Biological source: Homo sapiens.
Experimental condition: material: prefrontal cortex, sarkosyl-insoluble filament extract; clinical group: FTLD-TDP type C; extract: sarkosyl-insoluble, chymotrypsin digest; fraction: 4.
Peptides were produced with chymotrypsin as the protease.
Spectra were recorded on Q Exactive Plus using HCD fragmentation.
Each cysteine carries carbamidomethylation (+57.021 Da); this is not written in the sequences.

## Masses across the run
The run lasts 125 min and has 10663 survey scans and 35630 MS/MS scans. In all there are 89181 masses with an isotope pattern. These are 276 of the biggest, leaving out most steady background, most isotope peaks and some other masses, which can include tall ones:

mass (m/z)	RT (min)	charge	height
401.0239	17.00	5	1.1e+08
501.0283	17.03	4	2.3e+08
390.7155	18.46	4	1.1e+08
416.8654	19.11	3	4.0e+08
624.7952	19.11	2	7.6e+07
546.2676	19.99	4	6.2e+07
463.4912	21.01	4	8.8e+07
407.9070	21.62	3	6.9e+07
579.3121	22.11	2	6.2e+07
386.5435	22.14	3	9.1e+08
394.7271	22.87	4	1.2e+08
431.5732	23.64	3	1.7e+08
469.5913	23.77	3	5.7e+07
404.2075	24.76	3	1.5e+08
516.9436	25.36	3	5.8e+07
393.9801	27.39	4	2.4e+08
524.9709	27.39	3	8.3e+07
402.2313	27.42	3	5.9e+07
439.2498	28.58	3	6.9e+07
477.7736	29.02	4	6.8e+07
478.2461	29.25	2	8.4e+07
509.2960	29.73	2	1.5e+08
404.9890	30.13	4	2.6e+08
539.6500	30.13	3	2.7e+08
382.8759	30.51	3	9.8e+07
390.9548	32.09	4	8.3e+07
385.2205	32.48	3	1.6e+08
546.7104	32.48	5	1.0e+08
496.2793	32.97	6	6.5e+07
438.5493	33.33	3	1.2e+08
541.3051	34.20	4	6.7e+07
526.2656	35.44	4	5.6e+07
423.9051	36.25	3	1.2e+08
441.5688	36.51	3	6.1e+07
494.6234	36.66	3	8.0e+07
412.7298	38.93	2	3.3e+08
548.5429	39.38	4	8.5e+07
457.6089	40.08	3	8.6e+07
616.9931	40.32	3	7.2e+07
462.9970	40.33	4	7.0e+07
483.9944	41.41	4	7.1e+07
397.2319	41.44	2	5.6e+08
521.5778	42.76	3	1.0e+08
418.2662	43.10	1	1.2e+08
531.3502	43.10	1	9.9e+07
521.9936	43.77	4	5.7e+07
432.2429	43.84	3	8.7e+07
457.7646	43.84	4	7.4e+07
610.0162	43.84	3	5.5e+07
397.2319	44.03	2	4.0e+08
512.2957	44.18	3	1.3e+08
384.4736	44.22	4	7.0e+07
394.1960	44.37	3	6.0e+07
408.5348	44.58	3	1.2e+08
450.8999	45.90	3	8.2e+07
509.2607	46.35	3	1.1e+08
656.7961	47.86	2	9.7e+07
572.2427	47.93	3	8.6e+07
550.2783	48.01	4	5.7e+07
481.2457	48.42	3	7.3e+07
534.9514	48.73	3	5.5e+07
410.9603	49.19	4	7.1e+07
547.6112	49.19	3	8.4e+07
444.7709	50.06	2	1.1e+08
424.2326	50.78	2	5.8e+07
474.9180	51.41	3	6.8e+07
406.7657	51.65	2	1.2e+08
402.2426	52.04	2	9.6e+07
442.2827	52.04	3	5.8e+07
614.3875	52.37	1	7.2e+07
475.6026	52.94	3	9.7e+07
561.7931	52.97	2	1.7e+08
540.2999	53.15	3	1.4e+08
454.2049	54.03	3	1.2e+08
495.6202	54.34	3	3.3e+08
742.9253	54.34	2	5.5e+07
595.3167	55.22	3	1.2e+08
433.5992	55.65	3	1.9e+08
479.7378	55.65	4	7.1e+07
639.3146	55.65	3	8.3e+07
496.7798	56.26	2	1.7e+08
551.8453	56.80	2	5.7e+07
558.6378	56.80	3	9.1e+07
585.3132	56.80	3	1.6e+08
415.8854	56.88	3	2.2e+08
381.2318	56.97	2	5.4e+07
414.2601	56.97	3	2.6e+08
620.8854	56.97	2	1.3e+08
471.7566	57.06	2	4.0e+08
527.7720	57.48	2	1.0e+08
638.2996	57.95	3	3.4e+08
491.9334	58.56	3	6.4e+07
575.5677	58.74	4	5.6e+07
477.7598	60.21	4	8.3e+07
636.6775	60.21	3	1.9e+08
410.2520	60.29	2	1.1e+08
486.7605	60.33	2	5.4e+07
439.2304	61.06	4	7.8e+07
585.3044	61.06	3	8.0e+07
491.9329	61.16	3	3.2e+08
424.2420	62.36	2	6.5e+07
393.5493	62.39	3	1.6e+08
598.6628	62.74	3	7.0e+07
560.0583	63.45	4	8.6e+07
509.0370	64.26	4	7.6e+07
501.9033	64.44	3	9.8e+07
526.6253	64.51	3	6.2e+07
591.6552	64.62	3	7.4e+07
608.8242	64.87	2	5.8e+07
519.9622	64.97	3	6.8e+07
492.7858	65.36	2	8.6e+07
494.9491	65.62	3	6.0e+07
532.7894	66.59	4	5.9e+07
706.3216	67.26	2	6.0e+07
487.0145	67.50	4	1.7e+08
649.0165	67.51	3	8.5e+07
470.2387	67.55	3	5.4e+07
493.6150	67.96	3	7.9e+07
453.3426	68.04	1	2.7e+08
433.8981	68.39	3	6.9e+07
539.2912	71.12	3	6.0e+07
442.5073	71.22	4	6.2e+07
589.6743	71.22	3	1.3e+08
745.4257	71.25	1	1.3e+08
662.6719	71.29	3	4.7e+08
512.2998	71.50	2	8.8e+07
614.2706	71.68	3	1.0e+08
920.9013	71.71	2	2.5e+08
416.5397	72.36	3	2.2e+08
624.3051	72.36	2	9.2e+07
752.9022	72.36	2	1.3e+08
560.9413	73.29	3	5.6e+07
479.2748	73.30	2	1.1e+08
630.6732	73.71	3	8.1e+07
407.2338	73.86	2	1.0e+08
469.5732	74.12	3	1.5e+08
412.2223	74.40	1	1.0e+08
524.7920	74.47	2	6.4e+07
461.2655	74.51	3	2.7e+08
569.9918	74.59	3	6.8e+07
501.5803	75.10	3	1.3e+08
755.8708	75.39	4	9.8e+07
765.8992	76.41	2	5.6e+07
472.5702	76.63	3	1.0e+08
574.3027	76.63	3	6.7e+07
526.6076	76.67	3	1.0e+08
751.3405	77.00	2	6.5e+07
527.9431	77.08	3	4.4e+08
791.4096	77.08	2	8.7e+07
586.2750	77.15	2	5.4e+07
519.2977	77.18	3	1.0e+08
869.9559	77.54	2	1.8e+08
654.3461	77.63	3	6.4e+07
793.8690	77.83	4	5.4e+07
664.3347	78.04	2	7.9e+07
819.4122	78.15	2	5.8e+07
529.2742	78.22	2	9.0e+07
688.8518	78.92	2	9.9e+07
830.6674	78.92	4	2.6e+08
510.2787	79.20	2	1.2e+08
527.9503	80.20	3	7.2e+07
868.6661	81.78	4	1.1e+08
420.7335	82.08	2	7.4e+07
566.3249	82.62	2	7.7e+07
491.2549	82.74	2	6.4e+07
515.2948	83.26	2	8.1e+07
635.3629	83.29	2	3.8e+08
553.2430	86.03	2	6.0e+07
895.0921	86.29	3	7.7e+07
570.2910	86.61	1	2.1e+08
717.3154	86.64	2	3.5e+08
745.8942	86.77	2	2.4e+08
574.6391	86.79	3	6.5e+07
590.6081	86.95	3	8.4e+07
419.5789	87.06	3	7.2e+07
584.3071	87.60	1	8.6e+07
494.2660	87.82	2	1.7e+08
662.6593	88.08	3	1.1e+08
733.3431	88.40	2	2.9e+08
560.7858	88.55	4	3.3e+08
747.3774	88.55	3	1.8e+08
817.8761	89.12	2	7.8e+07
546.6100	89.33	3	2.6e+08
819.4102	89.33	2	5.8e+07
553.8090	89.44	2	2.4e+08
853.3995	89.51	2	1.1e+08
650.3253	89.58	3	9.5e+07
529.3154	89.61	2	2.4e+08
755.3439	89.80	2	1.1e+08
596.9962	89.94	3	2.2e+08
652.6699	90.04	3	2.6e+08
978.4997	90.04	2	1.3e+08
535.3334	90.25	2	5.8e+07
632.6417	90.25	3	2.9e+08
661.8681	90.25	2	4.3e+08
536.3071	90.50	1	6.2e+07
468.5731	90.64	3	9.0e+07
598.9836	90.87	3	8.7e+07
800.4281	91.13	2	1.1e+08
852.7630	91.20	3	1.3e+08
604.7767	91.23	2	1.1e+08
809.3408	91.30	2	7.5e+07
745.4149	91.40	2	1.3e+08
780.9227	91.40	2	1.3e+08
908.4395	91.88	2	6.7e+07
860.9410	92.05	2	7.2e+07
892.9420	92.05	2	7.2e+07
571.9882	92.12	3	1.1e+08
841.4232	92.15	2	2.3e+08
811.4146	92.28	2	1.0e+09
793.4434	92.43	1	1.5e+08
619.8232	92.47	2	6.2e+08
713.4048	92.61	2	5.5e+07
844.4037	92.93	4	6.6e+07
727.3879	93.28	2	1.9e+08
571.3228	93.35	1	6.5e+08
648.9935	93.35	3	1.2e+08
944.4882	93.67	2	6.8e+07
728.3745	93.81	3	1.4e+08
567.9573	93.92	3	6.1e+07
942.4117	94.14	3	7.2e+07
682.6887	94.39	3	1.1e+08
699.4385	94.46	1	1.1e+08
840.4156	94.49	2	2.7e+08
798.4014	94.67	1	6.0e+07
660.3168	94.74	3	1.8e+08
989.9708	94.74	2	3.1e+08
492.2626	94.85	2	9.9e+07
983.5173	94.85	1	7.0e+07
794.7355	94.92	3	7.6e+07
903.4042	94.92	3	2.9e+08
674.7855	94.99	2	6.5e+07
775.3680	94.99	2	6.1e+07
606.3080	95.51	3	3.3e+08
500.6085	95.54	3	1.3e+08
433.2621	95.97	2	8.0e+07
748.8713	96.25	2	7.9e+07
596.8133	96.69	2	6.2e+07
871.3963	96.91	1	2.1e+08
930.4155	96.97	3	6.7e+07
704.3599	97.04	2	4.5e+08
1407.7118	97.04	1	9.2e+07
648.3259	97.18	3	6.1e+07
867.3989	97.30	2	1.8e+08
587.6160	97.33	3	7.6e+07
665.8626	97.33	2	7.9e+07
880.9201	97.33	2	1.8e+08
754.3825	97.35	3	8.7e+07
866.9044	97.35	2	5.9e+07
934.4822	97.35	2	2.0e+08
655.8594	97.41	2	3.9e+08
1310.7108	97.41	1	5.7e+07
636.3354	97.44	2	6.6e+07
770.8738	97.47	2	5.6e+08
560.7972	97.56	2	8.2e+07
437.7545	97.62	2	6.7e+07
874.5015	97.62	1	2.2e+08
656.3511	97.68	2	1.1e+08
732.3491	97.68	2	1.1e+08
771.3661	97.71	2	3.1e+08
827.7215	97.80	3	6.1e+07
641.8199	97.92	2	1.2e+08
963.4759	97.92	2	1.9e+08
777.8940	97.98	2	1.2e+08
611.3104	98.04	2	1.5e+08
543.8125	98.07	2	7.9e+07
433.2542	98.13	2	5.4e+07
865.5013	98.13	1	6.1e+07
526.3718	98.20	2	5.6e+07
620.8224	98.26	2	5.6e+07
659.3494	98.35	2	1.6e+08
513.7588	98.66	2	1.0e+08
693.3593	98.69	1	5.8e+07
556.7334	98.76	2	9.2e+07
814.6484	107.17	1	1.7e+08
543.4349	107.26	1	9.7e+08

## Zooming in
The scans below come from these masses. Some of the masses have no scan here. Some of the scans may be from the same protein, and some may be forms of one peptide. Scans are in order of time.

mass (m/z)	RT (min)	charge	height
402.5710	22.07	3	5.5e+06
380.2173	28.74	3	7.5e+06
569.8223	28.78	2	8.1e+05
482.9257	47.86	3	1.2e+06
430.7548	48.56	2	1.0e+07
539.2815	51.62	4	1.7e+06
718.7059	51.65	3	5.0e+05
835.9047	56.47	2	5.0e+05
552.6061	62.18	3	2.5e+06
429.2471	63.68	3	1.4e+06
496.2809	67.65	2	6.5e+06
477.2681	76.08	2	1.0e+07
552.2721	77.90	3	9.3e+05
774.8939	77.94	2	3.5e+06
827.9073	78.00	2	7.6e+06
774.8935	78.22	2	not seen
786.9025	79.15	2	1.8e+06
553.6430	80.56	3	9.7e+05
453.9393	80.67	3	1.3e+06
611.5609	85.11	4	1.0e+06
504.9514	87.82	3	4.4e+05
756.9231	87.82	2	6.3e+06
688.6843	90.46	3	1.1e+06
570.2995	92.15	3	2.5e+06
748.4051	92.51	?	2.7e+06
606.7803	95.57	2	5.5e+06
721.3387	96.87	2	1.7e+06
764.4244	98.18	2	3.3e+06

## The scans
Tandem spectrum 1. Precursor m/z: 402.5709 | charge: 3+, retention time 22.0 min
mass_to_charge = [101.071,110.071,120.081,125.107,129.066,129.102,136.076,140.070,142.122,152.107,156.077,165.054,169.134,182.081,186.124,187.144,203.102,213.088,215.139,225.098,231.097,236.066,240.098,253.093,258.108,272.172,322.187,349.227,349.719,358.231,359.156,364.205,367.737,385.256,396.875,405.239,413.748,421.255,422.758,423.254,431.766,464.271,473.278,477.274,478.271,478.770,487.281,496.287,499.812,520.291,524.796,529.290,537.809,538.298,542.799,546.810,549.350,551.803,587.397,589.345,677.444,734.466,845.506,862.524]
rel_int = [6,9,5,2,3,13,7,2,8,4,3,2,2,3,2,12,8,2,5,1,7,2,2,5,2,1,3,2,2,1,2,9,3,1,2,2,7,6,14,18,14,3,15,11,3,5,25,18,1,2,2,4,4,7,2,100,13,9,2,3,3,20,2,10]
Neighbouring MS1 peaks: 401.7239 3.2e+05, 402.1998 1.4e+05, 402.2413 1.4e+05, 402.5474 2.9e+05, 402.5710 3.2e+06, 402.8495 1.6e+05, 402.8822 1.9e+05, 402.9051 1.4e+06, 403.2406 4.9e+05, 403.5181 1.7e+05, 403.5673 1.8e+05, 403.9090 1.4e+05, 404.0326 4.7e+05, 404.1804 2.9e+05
Fragment matches:
322.187,y2 +RF
421.255,y3 +V
549.350,y4 +K
677.444,y5 +K
734.466,y6 +G
367.737,y6++
862.524,y7 +Q
431.766,y7++
496.287,y8++ +E
546.810,y9++ +T
215.139,b2 +LT
845.506,y7-NH3
423.254,y7-NH3++
487.281,y8-H2O++
537.809,y9-H2O++
538.298,y9-NH3++
187.144,a2
186.124,int. GK
203.102,int. TE-CO
213.088,int. TE-H2O
231.097,int. TE
240.098,int. EQ-H2O
258.108,int. EQ
359.156,int. TEQ
101.071,immonium Q
120.081,immonium F
Shortlist:
- LTEQGKKVRF | 99%
Source protein: NAD(P) transhydrogenase, mitochondrial (NNT, Q13423)

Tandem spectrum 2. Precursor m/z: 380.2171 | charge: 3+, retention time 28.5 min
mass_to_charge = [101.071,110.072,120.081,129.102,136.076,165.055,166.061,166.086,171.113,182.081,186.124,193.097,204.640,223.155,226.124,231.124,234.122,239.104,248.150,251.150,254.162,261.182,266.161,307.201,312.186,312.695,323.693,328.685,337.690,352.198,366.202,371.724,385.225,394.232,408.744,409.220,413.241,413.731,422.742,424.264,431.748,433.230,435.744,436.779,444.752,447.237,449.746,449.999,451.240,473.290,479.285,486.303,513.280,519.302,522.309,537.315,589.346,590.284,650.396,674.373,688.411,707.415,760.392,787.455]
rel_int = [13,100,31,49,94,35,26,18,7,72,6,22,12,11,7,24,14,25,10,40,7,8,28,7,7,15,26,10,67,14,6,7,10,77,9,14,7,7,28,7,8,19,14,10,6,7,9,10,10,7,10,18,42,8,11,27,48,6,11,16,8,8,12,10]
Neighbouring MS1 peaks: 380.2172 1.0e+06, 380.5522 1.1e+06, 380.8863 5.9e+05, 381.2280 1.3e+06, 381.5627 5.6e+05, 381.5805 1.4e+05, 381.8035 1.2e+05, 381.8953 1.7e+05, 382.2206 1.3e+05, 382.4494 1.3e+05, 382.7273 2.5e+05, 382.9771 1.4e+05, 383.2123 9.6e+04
Fragment matches:
182.081,y1 +Y
239.104,y2 +G
590.284,y5 +THI
352.198,y6++ +I
760.392,y7 +G
444.752,y8++ +K
513.280,y9++ +H
251.150,b2 +IH
650.396,b6
787.455,b7 +H
394.232,b7++
479.285,b9++ +IG
435.744,y8-H2O++
385.225,b7-H2O++
223.155,a2
171.113,int. GI
186.124,int. KG
266.161,int. HK
409.220,int. GITH
110.072,immonium H
136.076,immonium Y
Shortlist:
- IHKGITHIGY | 99%
Source protein: NAD(P) transhydrogenase, mitochondrial (NNT, Q13423)

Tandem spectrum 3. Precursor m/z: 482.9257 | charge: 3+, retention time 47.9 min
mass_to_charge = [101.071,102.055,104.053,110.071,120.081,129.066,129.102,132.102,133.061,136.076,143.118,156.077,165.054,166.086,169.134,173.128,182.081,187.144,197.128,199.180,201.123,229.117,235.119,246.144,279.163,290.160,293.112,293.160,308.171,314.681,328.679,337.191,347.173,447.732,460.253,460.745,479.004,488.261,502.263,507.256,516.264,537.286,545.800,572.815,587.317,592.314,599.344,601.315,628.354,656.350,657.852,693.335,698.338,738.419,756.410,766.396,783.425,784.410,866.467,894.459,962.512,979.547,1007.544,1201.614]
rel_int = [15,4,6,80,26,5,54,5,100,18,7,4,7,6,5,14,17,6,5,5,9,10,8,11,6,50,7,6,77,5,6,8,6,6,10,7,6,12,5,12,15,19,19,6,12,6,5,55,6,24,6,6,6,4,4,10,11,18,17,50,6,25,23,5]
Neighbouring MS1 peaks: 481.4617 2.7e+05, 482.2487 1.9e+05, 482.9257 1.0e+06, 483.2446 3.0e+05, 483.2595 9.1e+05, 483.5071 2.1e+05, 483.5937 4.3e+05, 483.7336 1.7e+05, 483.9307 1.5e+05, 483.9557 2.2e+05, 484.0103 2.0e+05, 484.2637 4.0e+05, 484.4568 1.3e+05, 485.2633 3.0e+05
Fragment matches:
133.061,y1 +N
246.144,y2 +L
308.171,b3 +GIH
460.253,b9++
537.286,b11++ +PG
1201.614,b12 +Q
601.315,b12++
657.852,b13++ +L
229.117,y2-NH3
290.160,b3-H2O
279.163,b6-H2O++
592.314,b12-H2O++
143.118,a2
129.066,int. AG
169.134,int. PV-CO
197.128,int. PV
235.119,int. HP
101.071,immonium Q
104.053,immonium M
110.071,immonium H
Shortlist:
- GIHPVAGRMPGQLN | 90%
Source protein: NAD(P) transhydrogenase, mitochondrial (NNT, Q13423)

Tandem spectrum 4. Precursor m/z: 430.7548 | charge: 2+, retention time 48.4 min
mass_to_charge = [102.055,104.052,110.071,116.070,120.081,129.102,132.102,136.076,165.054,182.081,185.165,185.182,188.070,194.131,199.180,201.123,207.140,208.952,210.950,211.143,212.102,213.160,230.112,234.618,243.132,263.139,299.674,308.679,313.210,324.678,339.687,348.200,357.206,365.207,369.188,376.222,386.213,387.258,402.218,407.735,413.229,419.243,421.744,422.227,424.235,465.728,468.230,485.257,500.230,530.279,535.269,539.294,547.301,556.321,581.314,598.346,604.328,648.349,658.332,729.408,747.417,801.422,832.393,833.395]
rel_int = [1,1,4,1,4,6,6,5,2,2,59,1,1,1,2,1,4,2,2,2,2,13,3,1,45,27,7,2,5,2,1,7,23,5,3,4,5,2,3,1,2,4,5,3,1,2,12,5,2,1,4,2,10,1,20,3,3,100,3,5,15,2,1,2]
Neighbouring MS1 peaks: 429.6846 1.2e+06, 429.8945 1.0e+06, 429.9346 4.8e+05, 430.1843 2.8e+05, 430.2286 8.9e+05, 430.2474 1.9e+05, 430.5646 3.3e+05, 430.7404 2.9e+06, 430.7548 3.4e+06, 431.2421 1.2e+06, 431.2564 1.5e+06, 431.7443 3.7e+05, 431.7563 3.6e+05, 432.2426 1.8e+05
Fragment matches:
132.102,y1 +L
263.139,y2 +M
419.243,y3 +R
547.301,y4 +Q
648.349,y5 +T
324.678,y5++
747.417,y6 +V
213.160,b2 +LV
729.408,b6
365.207,b6++
402.218,y3-NH3
530.279,y4-NH3
185.165,a2
201.123,int. VT
212.102,int. TQ-H2O
230.112,int. TQ
386.213,int. TQR
104.052,immonium M
Shortlist:
- LVTQRML | 99%
Source protein: NAD(P) transhydrogenase, mitochondrial (NNT, Q13423)

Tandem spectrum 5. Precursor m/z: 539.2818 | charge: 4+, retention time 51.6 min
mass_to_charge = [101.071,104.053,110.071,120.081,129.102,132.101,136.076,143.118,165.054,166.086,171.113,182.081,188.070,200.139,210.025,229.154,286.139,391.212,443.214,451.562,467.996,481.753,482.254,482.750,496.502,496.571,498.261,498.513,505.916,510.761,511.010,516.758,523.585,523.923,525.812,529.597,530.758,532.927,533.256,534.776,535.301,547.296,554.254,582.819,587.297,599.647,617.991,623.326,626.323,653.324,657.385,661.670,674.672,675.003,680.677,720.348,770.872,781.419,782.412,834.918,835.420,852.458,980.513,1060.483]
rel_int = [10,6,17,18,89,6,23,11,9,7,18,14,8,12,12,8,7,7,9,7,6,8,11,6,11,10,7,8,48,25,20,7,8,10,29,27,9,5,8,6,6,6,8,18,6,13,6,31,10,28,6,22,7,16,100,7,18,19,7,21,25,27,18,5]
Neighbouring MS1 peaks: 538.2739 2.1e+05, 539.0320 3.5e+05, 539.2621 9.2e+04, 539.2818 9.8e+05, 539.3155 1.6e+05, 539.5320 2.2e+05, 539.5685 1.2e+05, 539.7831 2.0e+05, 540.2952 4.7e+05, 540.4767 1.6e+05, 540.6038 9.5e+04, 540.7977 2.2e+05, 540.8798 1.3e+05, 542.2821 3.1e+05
Fragment matches:
182.081,y1 +Y
554.254,y4 +RES
653.324,y5 +V
781.419,y6 +K
391.212,y6++
852.458,y7 +A
980.513,y8 +Q
547.296,y9++ +L
582.819,y10++ +A
720.348,y12++ +CD
770.872,y13++ +T
834.918,y14++ +K
599.647,y15+++ +K
623.326,y16+++ +A
661.670,y17+++ +D
496.502,y17++++
680.677,y18+++ +G
510.761,y18++++
171.113,b2 +LG
286.139,b3 +D
530.758,b10++
587.297,b11++ +L
835.420,y7-NH3
481.753,y8-H2O++
143.118,a2
534.776,precursor-NH3++++
200.139,int. AK
101.071,immonium Q
136.076,immonium Y
482.254,y8-H2O++ isotope
511.010,y18++++ isotope
Shortlist:
- LGDAKKTCDALQAKVRESY as its M+1 isotope | 99%
Source protein: NAD(P) transhydrogenase, mitochondrial (NNT, Q13423)

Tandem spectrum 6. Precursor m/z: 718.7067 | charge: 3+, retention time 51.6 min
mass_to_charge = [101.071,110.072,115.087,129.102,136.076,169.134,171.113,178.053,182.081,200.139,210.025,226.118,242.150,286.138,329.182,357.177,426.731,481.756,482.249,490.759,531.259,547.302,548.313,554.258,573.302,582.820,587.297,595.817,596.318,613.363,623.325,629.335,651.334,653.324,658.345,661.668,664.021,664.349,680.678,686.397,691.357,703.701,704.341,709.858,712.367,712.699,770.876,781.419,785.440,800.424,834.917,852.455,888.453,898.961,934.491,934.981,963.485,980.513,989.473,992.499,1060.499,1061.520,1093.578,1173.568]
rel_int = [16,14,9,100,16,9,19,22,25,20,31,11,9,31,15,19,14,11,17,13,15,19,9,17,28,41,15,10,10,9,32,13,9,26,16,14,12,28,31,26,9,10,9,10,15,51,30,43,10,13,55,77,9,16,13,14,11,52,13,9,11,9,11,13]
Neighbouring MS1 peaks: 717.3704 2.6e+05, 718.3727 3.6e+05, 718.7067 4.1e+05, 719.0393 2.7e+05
Fragment matches:
182.081,y1 +Y
554.258,y4 +RES
653.324,y5 +V
781.419,y6 +K
852.455,y7 +A
426.731,y7++
980.513,y8 +Q
490.759,y8++
547.302,y9++ +L
582.820,y10++ +A
770.876,y13++ +TCD
834.917,y14++ +K
898.961,y15++ +K
934.491,y16++ +A
623.325,y16+++
661.668,y17+++ +D
680.678,y18+++ +G
171.113,b2 +LG
286.138,b3 +D
357.177,b4 +A
613.363,b6 +KK
989.473,b9 +TCD
1060.499,b10 +A
587.297,b11++ +L
651.334,b12++ +Q
800.424,b15++ +AKV
963.485,y8-NH3
481.756,y8-H2O++
482.249,y8-NH3++
329.182,a4
712.367,precursor-H2O+++
712.699,precursor-NH3+++
200.139,int. AK
242.150,int. LQ
101.071,immonium Q
136.076,immonium Y
Shortlist:
- LGDAKKTCDALQAKVRESY as its M+1 isotope | 99%
Source protein: NAD(P) transhydrogenase, mitochondrial (NNT, Q13423)

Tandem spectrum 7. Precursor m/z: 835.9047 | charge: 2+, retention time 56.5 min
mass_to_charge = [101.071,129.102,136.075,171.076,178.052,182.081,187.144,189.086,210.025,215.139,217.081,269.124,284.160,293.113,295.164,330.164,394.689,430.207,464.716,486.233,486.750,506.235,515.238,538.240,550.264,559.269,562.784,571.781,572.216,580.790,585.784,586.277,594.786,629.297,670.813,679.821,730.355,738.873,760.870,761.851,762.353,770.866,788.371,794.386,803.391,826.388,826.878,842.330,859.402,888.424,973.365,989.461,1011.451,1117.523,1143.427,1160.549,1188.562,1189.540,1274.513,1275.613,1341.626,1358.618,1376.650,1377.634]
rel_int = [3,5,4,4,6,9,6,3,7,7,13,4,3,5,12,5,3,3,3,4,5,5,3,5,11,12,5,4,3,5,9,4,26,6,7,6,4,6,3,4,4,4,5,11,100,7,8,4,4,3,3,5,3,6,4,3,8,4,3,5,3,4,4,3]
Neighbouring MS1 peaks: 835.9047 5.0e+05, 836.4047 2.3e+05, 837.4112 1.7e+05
Fragment matches:
182.081,y1 +Y
295.164,y2 +L
1341.626,y12
217.081,b2 +TD
330.164,b3 +L
888.424,b8
989.461,b9 +T
1117.523,b10 +Q
559.269,b10++
1188.562,b11 +A
594.786,b11++
1275.613,b12 +S
1376.650,b13 +T
486.233,b9-H2O++
550.264,b10-H2O++
585.784,b11-H2O++
586.277,b11-NH3++
629.297,b12-H2O++
1358.618,b13-H2O
679.821,b13-H2O++
189.086,a2
101.071,immonium Q
136.075,immonium Y
Shortlist:
- TDLPSRM(+15.99)ATQASTLY | 99%
Source protein: NAD(P) transhydrogenase, mitochondrial (NNT, Q13423)

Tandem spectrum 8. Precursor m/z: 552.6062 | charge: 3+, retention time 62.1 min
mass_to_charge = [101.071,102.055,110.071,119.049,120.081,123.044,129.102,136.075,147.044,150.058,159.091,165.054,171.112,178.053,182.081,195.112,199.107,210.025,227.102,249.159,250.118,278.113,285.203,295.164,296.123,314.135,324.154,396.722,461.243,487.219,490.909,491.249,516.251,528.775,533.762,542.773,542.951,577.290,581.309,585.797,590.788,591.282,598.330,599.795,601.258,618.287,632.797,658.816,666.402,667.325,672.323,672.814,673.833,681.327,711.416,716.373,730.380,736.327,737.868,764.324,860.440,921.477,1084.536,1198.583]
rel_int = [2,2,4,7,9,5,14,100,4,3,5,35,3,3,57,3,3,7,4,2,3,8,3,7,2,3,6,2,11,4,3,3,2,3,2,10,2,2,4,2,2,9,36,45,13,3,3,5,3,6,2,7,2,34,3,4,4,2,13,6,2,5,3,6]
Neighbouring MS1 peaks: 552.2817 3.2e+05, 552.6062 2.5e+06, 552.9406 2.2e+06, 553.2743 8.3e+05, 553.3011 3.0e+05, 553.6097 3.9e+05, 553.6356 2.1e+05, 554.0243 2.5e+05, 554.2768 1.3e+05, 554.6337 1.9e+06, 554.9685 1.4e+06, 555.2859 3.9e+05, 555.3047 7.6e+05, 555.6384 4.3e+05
Fragment matches:
182.081,y1 +Y
295.164,y2 +L
285.203,b2 +KR
598.330,b5 +PTD
396.722,b7++ +PP
921.477,b8 +E
461.243,b8++
1084.536,b9 +Y
542.773,b9++
1198.583,b10 +N
599.795,b10++
681.327,b11++ +Y
737.868,b12++ +L
581.309,b5-NH3
590.788,b10-H2O++
591.282,b10-NH3++
672.323,b11-H2O++
672.814,b11-NH3++
171.112,int. PT-CO
195.112,int. PP
199.107,int. PT
227.102,int. PE
250.118,int. YN-CO
278.113,int. YN
296.123,int. PTD-H2O
314.135,int. PTD
324.154,int. PPE
487.219,int. PPEY
601.258,int. PPEYN
764.324,int. PPEYNY
102.055,immonium E
136.075,immonium Y
Shortlist:
- KRPTDPPEYNYLY | 99%
Source protein: NAD(P) transhydrogenase, mitochondrial (NNT, Q13423)

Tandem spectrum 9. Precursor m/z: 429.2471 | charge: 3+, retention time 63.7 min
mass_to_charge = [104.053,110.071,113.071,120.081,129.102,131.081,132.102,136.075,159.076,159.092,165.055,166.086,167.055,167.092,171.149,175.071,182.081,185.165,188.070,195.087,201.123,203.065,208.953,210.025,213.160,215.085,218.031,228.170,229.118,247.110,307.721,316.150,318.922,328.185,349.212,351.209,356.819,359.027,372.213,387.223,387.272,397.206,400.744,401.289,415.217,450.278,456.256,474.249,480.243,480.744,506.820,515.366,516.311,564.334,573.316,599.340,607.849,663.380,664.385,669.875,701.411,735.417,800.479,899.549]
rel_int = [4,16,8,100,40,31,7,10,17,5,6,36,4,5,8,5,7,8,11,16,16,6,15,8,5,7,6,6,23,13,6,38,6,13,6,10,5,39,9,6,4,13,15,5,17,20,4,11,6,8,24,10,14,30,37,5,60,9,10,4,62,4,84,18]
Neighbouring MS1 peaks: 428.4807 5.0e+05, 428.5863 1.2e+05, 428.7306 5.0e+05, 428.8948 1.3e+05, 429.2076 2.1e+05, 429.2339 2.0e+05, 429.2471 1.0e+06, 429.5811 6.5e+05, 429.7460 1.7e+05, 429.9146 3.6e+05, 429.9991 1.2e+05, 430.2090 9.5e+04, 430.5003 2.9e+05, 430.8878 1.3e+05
Fragment matches:
247.110,y2 +PM
474.249,y4 +RA
573.316,y5 +V
701.411,y6 +K
351.209,y6++
800.479,y7 +V
400.744,y7++
899.549,y8 +V
450.278,y8++
506.820,y9++ +L
564.334,y10++ +D
607.849,y11++ +S
159.076,b2 +AS
229.118,y4-NH3++
599.340,y11-NH3++
131.081,a2
175.071,int. SD-CO
185.165,int. LV-CO
203.065,int. SD
213.160,int. LV
228.170,int. VK
316.150,int. SDL
328.185,int. DLV
415.217,int. SDLV
104.053,immonium M
Shortlist:
- ASDLVVKVRAPM | 99%
Source protein: NAD(P) transhydrogenase, mitochondrial (NNT, Q13423)

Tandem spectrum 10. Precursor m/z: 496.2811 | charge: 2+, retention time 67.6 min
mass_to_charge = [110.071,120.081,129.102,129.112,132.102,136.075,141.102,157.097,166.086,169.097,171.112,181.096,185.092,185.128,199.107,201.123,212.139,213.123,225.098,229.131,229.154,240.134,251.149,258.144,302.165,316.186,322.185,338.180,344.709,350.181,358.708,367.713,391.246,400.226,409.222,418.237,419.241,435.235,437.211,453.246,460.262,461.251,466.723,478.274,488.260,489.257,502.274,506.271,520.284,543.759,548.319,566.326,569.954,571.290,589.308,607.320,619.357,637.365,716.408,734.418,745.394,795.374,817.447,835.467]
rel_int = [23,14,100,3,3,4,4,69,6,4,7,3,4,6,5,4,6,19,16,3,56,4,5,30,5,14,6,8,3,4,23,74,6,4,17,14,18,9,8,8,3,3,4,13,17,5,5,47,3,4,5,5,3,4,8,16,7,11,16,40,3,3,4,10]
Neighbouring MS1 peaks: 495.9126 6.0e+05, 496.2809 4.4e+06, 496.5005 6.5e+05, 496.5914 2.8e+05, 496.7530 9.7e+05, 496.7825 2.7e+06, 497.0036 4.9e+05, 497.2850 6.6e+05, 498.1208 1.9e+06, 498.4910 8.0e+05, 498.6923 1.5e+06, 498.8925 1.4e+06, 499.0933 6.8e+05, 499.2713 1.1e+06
Fragment matches:
132.102,y1 +L
229.154,y2 +P
316.186,y3 +S
453.246,y4 +H
566.326,y5 +L
637.365,y6 +A
734.418,y7 +P
367.713,y7++
835.467,y8 +T
418.237,y8++
157.097,b2 +GV
258.144,b3 +T
435.235,y4-H2O
548.319,y5-H2O
619.357,y6-H2O
716.408,y7-H2O
358.708,y7-H2O++
817.447,y8-H2O
240.134,b3-H2O
745.394,b8-H2O
129.102,a2
141.102,int. PA-CO
169.097,int. PA
171.112,int. TP-CO
181.096,int. TP-H2O
185.092,int. SP
185.128,int. AL
199.107,int. TP
201.123,int. VT
225.098,int. HS
251.149,int. LH
322.185,int. ALH
338.180,int. LHS
409.222,int. ALHS
419.241,int. PALH
506.271,int. PALHS
110.071,immonium H
Shortlist:
- GVTPALHSPL | 99%
Source protein: NAD(P) transhydrogenase, mitochondrial (NNT, Q13423)

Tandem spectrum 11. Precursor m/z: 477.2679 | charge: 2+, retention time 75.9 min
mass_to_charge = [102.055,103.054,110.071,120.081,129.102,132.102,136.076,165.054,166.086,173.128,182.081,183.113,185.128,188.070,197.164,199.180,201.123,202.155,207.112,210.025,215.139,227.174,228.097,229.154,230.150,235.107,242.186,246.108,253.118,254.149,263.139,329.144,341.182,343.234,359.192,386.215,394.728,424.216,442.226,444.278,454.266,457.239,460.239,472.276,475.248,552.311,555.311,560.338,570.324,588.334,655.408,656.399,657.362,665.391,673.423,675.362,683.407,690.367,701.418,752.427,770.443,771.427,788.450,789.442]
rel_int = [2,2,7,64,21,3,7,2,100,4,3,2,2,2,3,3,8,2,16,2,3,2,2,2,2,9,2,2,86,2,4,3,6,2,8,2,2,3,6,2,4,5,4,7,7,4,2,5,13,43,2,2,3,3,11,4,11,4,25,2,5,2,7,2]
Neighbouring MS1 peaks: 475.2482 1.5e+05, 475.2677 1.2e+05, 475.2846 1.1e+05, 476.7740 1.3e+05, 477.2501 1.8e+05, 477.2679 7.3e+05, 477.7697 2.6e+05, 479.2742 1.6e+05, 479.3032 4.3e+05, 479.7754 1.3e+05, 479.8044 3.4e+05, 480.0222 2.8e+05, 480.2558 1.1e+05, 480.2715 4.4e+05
Fragment matches:
166.086,y1 +F
253.118,y2 +S
230.150,b2 +KT
475.248,b5 +SGT
588.334,b6 +L
701.418,b7 +I
788.450,b8 +S
394.728,b8++
235.107,y2-H2O
457.239,b5-H2O
570.324,b6-H2O
683.407,b7-H2O
770.443,b8-H2O
771.427,b8-NH3
386.215,b8-NH3++
202.155,a2
560.338,a6
673.423,a7
173.128,int. IS-CO
183.113,int. IS-H2O
199.180,int. LI-CO
201.123,int. IS
215.139,int. TL
227.174,int. LI
228.097,int. TSG-H2O
246.108,int. TSG
359.192,int. SGTL
120.081,immonium F
Shortlist:
- KTSGTLISF | 90%
Source protein: NAD(P) transhydrogenase, mitochondrial (NNT, Q13423)

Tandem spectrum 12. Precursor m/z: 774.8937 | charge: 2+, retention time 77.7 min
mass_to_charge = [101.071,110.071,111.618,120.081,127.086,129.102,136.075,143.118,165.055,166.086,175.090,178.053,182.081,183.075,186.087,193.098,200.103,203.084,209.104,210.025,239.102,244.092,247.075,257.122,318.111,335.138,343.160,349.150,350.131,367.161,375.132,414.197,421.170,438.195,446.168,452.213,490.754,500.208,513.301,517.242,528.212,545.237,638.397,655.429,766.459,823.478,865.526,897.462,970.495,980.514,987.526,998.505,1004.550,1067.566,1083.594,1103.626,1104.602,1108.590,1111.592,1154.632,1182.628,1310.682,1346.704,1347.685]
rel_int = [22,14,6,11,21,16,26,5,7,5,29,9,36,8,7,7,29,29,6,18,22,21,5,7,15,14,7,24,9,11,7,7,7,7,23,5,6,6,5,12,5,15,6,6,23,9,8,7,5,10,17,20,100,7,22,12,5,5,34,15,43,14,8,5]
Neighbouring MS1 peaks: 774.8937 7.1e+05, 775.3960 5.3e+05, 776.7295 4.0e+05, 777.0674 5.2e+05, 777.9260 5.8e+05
Fragment matches:
182.081,y1 +Y
239.102,y2 +G
367.161,y3 +Q
438.195,y4 +A
1004.550,y9
1103.626,y10 +V
1346.704,y12 +DQ
203.084,b2 +AM
318.111,b3 +D
446.168,b4 +Q
545.237,b5 +V
897.462,b8 +PRV
998.505,b9 +T
1111.592,b10 +I
1182.628,b11 +A
1310.682,b12 +Q
349.150,y3-H2O
350.131,y3-NH3
421.170,y4-NH3
987.526,y9-NH3
528.212,b5-NH3
490.754,b9-H2O++
175.090,a2
517.242,a5
1083.594,a10
1154.632,a11
186.087,int. QG
200.103,int. AQ
244.092,int. DQ
247.075,int. MD
257.122,int. AQG
343.160,int. DQV
375.132,int. MDQ
638.397,int. PRVTIA
101.071,immonium Q
136.075,immonium Y
Shortlist:
- AMDQVPRVTIAQGY | 99%
Source protein: NAD(P) transhydrogenase, mitochondrial (NNT, Q13423)

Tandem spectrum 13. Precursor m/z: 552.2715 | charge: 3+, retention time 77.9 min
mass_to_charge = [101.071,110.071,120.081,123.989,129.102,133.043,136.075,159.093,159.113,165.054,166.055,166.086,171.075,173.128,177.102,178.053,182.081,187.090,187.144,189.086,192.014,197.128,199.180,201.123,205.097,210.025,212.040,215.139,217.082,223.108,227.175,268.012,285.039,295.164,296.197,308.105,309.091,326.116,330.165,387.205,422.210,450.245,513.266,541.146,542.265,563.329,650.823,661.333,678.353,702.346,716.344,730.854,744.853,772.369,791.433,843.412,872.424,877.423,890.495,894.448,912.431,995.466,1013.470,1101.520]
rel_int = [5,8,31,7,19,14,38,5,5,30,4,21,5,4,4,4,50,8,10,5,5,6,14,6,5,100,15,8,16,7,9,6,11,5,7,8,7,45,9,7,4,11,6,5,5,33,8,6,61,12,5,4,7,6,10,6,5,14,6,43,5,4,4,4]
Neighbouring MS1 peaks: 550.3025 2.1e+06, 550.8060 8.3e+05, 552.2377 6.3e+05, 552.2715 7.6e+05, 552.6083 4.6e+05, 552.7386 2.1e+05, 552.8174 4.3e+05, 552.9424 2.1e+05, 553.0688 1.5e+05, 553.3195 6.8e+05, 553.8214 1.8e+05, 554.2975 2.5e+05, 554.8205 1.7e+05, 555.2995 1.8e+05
Compared with scan 7, the neutral mass is about 16.00 Da lighter. The peaks in common include that scan's b2, b3, y1 and y2. Moved by the same mass: scan 7's b8 to 872.424.
Fragment matches:
182.081,y1 +Y
295.164,y2 +L
217.082,b2 +TD
330.165,b3 +L
872.424,b8
542.265,b10-H2O++
189.086,a2
101.071,immonium Q
136.075,immonium Y
Shortlist:
- TDLPSRMATQASTLY | 90%
Source protein: NAD(P) transhydrogenase, mitochondrial (NNT, Q13423)

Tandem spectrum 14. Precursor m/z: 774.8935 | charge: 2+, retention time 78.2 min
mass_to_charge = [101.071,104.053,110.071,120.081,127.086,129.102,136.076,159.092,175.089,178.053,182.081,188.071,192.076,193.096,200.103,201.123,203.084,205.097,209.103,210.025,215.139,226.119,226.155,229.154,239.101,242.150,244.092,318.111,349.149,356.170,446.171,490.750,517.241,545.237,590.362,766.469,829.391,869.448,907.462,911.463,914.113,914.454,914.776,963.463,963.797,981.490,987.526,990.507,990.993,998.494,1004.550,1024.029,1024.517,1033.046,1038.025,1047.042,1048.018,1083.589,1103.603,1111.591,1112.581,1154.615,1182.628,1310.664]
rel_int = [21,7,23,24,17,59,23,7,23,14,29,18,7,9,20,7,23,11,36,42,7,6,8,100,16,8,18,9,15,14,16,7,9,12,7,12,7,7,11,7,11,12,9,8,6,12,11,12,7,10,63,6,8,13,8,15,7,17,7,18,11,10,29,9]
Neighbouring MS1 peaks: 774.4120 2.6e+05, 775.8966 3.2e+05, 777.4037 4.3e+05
The same precursor as scan 12. Shared peaks include scan 12's b3, b4, b5, b10, b11, y1, y2 and y9.
Fragment matches:
182.081,y1 +Y
239.101,y2 +G
1004.550,y9
203.084,b2 +AM
318.111,b3 +D
446.171,b4 +Q
545.237,b5 +V
1111.591,b10
1182.628,b11 +A
349.149,y3-H2O
987.526,y9-NH3
490.750,b9-H2O++
175.089,a2
517.241,a5
1083.589,a10
101.071,immonium Q
104.053,immonium M
136.076,immonium Y
Shortlist:
- AMDQVPRVTIAQGY | 99%
Source protein: NAD(P) transhydrogenase, mitochondrial (NNT, Q13423)

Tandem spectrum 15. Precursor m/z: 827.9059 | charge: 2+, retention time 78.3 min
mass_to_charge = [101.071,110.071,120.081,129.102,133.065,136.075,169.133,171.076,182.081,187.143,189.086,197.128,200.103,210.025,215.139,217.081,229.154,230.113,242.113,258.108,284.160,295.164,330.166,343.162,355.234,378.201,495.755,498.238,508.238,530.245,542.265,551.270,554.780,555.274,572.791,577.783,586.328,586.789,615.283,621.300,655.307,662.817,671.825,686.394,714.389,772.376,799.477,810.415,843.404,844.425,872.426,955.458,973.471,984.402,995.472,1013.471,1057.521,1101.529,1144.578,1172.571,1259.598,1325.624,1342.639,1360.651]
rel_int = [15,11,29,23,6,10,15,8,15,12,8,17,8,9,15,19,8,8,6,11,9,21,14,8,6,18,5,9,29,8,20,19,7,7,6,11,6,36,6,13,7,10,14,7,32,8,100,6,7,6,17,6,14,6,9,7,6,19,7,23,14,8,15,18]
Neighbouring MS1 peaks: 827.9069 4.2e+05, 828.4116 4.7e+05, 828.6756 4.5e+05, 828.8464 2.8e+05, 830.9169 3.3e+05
Same neutral mass as scan 13, in a different charge state and at about the same time. Shared peaks include scan 13's b2, b3, b8, y1 and y2.
Fragment matches:
182.081,y1 +Y
295.164,y2 +L
217.081,b2 +TD
330.166,b3 +L
872.426,b8
973.471,b9 +T
1101.529,b10 +Q
551.270,b10++
1172.571,b11 +A
586.789,b11++
1259.598,b12 +S
1360.651,b13 +T
378.201,y3-H2O
955.458,b9-H2O
542.265,b10-H2O++
577.783,b11-H2O++
621.300,b12-H2O++
1342.639,b13-H2O
671.825,b13-H2O++
189.086,a2
1144.578,a11
101.071,immonium Q
136.075,immonium Y
Shortlist:
- TDLPSRMATQASTLY | 99%
Source protein: NAD(P) transhydrogenase, mitochondrial (NNT, Q13423)

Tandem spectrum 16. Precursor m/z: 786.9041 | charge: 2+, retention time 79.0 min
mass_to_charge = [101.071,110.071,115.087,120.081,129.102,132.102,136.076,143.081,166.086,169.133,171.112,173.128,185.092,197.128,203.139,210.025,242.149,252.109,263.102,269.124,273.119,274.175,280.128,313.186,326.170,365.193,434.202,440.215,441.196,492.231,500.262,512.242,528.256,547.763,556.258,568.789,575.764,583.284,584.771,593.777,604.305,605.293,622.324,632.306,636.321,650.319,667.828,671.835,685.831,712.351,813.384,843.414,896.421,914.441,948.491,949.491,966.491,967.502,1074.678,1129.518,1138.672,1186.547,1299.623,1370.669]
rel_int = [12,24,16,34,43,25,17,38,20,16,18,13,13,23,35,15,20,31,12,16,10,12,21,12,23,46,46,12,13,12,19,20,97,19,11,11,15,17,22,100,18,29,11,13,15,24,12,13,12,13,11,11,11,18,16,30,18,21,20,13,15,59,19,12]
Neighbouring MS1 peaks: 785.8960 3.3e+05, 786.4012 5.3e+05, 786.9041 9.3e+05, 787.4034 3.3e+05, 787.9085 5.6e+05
Fragment matches:
132.102,y1 +L
203.139,y2 +A
274.175,y3 +A
948.491,y10
252.109,b3 +GGH
365.193,b4 +L
528.256,b5 +Y
813.384,b8 +PST
914.441,b9 +T
1129.518,b11 +SQ
1186.547,b12 +G
593.777,b12++
1299.623,b13 +L
650.319,b13++
1370.669,b14 +A
685.831,b14++
896.421,b9-H2O
492.231,b10-H2O++
556.258,b11-H2O++
584.771,b12-H2O++
500.262,a5
115.087,int. AA-CO
143.081,int. AA
171.112,int. GL
185.092,int. PS
242.149,int. GLA
273.119,int. SQG
313.186,int. GLAA
101.071,immonium Q
110.071,immonium H
136.076,immonium Y
Shortlist:
- GGHLYPSTTSQGLAAL | 99%
Source protein: NAD(P) transhydrogenase, mitochondrial (NNT, Q13423)

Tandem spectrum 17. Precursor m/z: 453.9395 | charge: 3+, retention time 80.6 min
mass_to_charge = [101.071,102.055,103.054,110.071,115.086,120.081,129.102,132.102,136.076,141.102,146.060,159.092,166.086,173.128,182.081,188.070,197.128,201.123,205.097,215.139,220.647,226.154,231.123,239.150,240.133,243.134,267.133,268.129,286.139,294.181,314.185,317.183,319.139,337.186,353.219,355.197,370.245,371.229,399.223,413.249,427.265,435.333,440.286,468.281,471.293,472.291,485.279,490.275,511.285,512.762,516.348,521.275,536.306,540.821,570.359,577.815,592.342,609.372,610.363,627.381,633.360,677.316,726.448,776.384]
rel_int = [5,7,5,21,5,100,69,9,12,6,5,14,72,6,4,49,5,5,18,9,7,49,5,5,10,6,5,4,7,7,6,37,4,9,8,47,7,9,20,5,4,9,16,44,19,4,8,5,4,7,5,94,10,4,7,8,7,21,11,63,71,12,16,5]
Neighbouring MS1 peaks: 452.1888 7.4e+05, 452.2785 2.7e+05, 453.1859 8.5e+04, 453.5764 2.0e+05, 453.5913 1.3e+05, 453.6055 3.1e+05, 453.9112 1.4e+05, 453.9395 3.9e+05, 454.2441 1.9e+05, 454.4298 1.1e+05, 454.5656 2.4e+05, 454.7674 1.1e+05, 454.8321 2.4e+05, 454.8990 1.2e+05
Fragment matches:
166.086,y1 +F
536.306,y4 +KEI
633.360,y5 +P
317.183,y5++
370.245,b3 +KQL
471.293,b4 +T
570.359,b5 +V
627.381,b6 +G
726.448,b7 +V
540.821,b10++ +PKE
239.150,b2-H2O
240.133,b2-NH3
120.081,b2-H2O++
353.219,b3-NH3
609.372,b6-H2O
173.128,int. TV-CO
197.128,int. VP
201.123,int. TV
215.139,int. LT
226.154,int. PK
243.134,int. EI
337.186,int. PKE-H2O
355.197,int. PKE
371.229,int. KEI
468.281,int. PKEI
101.071,immonium Q
102.055,immonium E
Shortlist:
- KQLTVGVPKEIF as its M+1 isotope | 99%
Source protein: NAD(P) transhydrogenase, mitochondrial (NNT, Q13423)

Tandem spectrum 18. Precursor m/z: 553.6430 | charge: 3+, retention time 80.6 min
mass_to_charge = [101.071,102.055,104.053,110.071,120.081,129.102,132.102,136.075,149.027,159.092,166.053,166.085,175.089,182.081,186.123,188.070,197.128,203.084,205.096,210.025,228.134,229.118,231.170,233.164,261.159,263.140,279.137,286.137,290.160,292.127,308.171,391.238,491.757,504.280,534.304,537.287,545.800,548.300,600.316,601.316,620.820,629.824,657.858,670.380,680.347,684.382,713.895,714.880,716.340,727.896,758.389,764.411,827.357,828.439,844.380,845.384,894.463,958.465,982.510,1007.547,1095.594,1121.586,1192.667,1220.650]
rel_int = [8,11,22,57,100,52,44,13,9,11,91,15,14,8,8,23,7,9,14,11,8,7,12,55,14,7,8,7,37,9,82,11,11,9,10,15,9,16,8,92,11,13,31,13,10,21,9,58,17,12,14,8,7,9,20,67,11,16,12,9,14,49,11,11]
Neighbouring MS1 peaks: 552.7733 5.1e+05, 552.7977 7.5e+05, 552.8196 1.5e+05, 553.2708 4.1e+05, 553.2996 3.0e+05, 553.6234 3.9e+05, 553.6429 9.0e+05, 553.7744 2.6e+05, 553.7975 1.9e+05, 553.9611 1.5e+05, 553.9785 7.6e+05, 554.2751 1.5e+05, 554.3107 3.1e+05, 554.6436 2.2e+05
Relative to scan 3, this peptide measures about 212.15 Da heavier. Recurring here: that scan's b3, b11++, b12++ and b13++.
Fragment matches:
132.102,y1 +L
231.170,y2 +V
308.171,b3 +GIH
537.287,b11++
601.316,b12++ +Q
657.858,b13++ +L
714.880,b14++ +N
764.411,b15++ +V
290.160,b3-H2O
228.134,int. VAG
101.071,immonium Q
104.053,immonium M
110.071,immonium H
Shortlist:
- GIHPVAGRMPGQLNVL | 90%
Source protein: NAD(P) transhydrogenase, mitochondrial (NNT, Q13423)

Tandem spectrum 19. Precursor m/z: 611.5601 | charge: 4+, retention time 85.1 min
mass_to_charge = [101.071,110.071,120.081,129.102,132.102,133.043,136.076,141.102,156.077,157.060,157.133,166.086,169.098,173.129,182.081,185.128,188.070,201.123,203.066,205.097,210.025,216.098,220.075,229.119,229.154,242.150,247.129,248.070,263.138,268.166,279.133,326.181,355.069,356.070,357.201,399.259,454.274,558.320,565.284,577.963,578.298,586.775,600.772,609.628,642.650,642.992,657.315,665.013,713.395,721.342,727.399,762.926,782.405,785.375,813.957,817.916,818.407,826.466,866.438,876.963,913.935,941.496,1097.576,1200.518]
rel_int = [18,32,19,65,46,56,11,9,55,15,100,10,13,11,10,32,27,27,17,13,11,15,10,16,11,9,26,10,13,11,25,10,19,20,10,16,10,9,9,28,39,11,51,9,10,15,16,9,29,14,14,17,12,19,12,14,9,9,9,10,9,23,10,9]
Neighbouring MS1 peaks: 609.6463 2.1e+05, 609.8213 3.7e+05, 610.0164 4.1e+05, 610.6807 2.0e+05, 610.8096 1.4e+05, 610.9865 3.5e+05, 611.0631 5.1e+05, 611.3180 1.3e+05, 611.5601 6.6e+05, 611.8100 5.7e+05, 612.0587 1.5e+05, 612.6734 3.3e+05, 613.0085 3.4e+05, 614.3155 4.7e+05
Fragment matches:
132.102,y1 +L
247.129,y2 +D
203.066,b2 +SD
1200.518,b11
600.772,b11++
657.315,b12++ +I
721.342,b13++ +Q
785.375,b15++ +GA
913.935,b17++ +KE
609.628,b17+++
642.650,b18+++ +V
229.119,y2-H2O
713.395,y14-NH3++
826.466,y17-H2O++
101.071,immonium Q
110.071,immonium H
136.076,immonium Y
Shortlist:
- SDDHYRVAGAQIQGAKEVLASDL | 90%
Source protein: NAD(P) transhydrogenase, mitochondrial (NNT, Q13423)

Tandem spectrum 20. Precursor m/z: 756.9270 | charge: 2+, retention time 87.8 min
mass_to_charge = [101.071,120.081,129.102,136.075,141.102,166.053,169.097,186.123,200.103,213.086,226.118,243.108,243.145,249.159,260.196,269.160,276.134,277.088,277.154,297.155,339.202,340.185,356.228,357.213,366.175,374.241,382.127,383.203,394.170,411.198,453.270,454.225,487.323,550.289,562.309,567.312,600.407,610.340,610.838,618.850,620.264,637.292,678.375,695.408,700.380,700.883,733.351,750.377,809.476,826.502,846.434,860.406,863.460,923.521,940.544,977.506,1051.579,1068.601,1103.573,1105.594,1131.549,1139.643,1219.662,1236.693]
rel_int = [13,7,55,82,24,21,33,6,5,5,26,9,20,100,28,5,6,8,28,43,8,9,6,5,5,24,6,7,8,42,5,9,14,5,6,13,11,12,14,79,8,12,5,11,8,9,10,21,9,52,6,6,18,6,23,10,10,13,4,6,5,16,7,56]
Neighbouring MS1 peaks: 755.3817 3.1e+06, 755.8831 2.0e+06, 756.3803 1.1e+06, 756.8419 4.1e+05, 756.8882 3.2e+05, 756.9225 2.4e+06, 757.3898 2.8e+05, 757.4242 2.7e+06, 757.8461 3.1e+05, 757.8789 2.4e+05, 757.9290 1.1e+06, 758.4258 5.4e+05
Fragment matches:
260.196,y2 +KL
374.241,y3 +N
487.323,y4 +L
600.407,y5 +L
826.502,y7 +PE
940.544,y8 +N
1068.601,y9 +Q
1139.643,y10 +A
1236.693,y11 +P
618.850,y11++
700.380,y12++ +Y
277.154,b2 +IY
356.228,y3-H2O
357.213,y3-NH3
809.476,y7-NH3
923.521,y8-NH3
1051.579,y9-NH3
1219.662,y11-NH3
610.340,y11-NH3++
249.159,a2
141.102,int. PA-CO
169.097,int. PA
200.103,int. AQ
243.108,int. QN
243.145,int. NK
297.155,int. PAQ
340.185,int. PEL
411.198,int. PAQN
453.270,int. PELL
454.225,int. NPEL
567.312,int. PELLN
637.292,int. PAQNPE
695.408,int. PELLNK
101.071,immonium Q
136.075,immonium Y
610.838,y11-NH3++ isotope
700.883,y12++ isotope
Shortlist:
- IYPAQNPELLNKL | 99%
Source protein: NAD(P) transhydrogenase, mitochondrial (NNT, Q13423)

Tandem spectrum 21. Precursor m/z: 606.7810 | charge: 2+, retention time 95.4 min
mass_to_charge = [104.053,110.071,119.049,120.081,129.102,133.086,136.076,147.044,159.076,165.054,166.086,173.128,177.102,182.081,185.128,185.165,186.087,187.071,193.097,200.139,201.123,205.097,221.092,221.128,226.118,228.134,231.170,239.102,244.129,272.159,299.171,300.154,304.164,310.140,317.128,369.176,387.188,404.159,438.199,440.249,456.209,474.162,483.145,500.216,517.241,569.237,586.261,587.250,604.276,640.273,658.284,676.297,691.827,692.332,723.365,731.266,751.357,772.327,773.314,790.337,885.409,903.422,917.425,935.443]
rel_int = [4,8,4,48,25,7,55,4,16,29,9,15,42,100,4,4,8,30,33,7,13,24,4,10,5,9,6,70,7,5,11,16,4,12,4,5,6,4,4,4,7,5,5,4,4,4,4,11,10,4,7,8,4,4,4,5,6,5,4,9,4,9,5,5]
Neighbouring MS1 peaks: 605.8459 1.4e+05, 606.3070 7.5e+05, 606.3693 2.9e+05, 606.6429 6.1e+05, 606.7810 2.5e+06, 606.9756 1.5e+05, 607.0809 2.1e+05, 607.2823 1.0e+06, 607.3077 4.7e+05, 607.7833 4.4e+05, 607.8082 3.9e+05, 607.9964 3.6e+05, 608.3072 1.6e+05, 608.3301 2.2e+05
Fragment matches:
182.081,y1 +Y
239.102,y2 +G
310.140,y3 +A
187.071,b2 +DA
300.154,b3 +L
387.188,b4 +S
676.297,b7 +SMA
790.337,b8 +N
903.422,b9 +I
221.092,y2-H2O
369.176,b4-H2O
456.209,b5-H2O
587.250,b6-H2O
658.284,b7-H2O
772.327,b8-H2O
773.314,b8-NH3
885.409,b9-H2O
159.076,a2
272.159,a3
173.128,int. LS-CO
185.128,int. AL
186.087,int. AN
200.139,int. NI-CO
201.123,int. LS
228.134,int. NI
299.171,int. ANI
317.128,int. MAN
404.159,int. SMAN
104.053,immonium M
136.076,immonium Y
Shortlist:
- DALSSMANIAGY | 99%
Source protein: NAD(P) transhydrogenase, mitochondrial (NNT, Q13423)

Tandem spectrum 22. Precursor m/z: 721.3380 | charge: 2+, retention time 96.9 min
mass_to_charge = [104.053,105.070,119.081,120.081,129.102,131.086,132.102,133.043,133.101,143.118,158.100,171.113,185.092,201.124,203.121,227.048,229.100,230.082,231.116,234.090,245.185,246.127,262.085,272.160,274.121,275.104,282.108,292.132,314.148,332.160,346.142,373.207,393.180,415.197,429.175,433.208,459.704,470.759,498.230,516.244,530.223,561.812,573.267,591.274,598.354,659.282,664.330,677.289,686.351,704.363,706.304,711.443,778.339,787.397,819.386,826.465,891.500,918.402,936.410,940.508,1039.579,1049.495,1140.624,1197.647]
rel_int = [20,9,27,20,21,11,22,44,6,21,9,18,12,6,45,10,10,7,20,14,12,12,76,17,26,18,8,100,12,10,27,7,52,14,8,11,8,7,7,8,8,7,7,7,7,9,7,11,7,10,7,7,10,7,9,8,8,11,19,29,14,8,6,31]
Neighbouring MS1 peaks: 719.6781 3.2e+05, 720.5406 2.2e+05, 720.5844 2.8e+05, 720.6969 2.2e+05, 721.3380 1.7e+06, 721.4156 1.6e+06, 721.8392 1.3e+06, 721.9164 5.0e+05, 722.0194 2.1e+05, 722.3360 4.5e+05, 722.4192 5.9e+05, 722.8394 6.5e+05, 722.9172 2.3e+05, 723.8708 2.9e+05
Fragment matches:
132.102,y1 +L
292.132,y2 +C
393.180,y3 +T
664.330,y6 +TGI
231.116,b2 +MV
346.142,b3 +D
530.223,b5 +PS
677.289,b6 +F
778.339,b7 +T
936.410,b9 +TG
1049.495,b10 +I
274.121,y2-H2O
659.282,b6-H2O
918.402,b9-H2O
203.121,a2
272.160,int. TGI
314.148,int. PSF-H2O
332.160,int. PSF
373.207,int. TTGI
433.208,int. PSFT
591.274,int. PSFTTG
104.053,immonium M
120.081,immonium F
133.043,immonium C(cam)
Shortlist:
- MVDPSFTTGITCL | 99%
Source protein: NAD(P) transhydrogenase, mitochondrial (NNT, Q13423)

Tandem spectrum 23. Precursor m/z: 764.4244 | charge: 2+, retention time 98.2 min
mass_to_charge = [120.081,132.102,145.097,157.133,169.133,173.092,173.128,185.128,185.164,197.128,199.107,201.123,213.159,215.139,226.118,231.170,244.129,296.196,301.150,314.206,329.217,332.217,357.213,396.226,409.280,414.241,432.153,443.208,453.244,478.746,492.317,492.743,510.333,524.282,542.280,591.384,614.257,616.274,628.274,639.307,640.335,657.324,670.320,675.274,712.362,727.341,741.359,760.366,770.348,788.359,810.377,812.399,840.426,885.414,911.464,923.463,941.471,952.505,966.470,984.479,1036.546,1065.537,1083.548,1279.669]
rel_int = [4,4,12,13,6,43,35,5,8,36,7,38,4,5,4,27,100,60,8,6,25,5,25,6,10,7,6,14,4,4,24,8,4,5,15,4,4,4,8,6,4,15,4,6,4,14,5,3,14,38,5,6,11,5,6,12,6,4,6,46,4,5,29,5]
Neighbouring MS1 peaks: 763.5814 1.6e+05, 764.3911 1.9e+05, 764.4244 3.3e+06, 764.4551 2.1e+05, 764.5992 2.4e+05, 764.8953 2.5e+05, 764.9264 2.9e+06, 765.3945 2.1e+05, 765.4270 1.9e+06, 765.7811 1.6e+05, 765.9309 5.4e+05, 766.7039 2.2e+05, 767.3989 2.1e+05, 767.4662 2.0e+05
Fragment matches:
132.102,y1 +L
231.170,y2 +V
332.217,y3 +T
173.092,b2 +TA
244.129,b3 +A
357.213,b4 +I
657.324,b8
788.359,b9 +M
885.414,b10 +P
984.479,b11 +V
1083.548,b12 +V
213.159,y2-H2O
314.206,y3-H2O
226.118,b3-H2O
396.226,b5-H2O
453.244,b6-H2O
524.282,b7-H2O
639.307,b8-H2O
770.348,b9-H2O
966.470,b11-H2O
1065.537,b12-H2O
1279.669,b14-H2O
145.097,a2
329.217,a4
760.366,a9
157.133,int. AI-CO
169.133,int. PV-CO
173.128,int. TV-CO
185.128,int. AI
197.128,int. PV
201.123,int. TV
215.139,int. IT
296.196,int. PVV
409.280,int. PVVI
Shortlist:
- TAAIGGADMPVVITVL | 99%
Source protein: NAD(P) transhydrogenase, mitochondrial (NNT, Q13423)

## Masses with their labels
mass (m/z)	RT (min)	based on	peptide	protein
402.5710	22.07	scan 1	LTEQGKKVRF	NNT
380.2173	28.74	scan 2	IHKGITHIGY	NNT
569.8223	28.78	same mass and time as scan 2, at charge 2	IHKGITHIGY	NNT
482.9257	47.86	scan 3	GIHPVAGRMPGQLN	NNT
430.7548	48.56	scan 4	LVTQRML	NNT
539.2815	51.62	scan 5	LGDAKKTCDALQAKVRESY as its M+1 isotope	NNT
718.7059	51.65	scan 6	LGDAKKTCDALQAKVRESY as its M+1 isotope	NNT
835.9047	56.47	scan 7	TDLPSRM(+15.99)ATQASTLY	NNT
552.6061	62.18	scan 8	KRPTDPPEYNYLY	NNT
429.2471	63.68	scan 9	ASDLVVKVRAPM	NNT
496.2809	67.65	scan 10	GVTPALHSPL	NNT
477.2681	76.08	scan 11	KTSGTLISF	NNT
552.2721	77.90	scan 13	TDLPSRMATQASTLY	NNT
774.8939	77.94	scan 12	AMDQVPRVTIAQGY	NNT
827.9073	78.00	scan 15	TDLPSRMATQASTLY	NNT
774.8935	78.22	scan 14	AMDQVPRVTIAQGY	NNT
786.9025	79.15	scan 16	GGHLYPSTTSQGLAAL	NNT
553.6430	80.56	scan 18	GIHPVAGRMPGQLNVL	NNT
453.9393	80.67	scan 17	KQLTVGVPKEIF as its M+1 isotope	NNT
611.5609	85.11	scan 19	SDDHYRVAGAQIQGAKEVLASDL	NNT
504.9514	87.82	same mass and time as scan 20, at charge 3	IYPAQNPELLNKL	NNT
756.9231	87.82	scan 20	IYPAQNPELLNKL	NNT
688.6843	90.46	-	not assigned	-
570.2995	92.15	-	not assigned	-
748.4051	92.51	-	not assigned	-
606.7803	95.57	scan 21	DALSSMANIAGY	NNT
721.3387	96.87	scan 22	MVDPSFTTGITCL	NNT
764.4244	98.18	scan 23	TAAIGGADMPVVITVL	NNT

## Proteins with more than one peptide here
- Scans 1, 2, 3, 4, 5, 6, 7, 8, 9, 10, 11, 12, 13, 14, 15, 16, 17, 18, 19, 20, 21, 22 and 23: 19 peptides of NAD(P) transhydrogenase, mitochondrial (NNT, Q13423). These scans cover residues 55-66, 102-132, 146-167, 176-201, 364-388, 518-527, 547-562, 576-582, 586-598, 796-808, 823-838, 951-976 and 1066-1084 of its 1086 residues.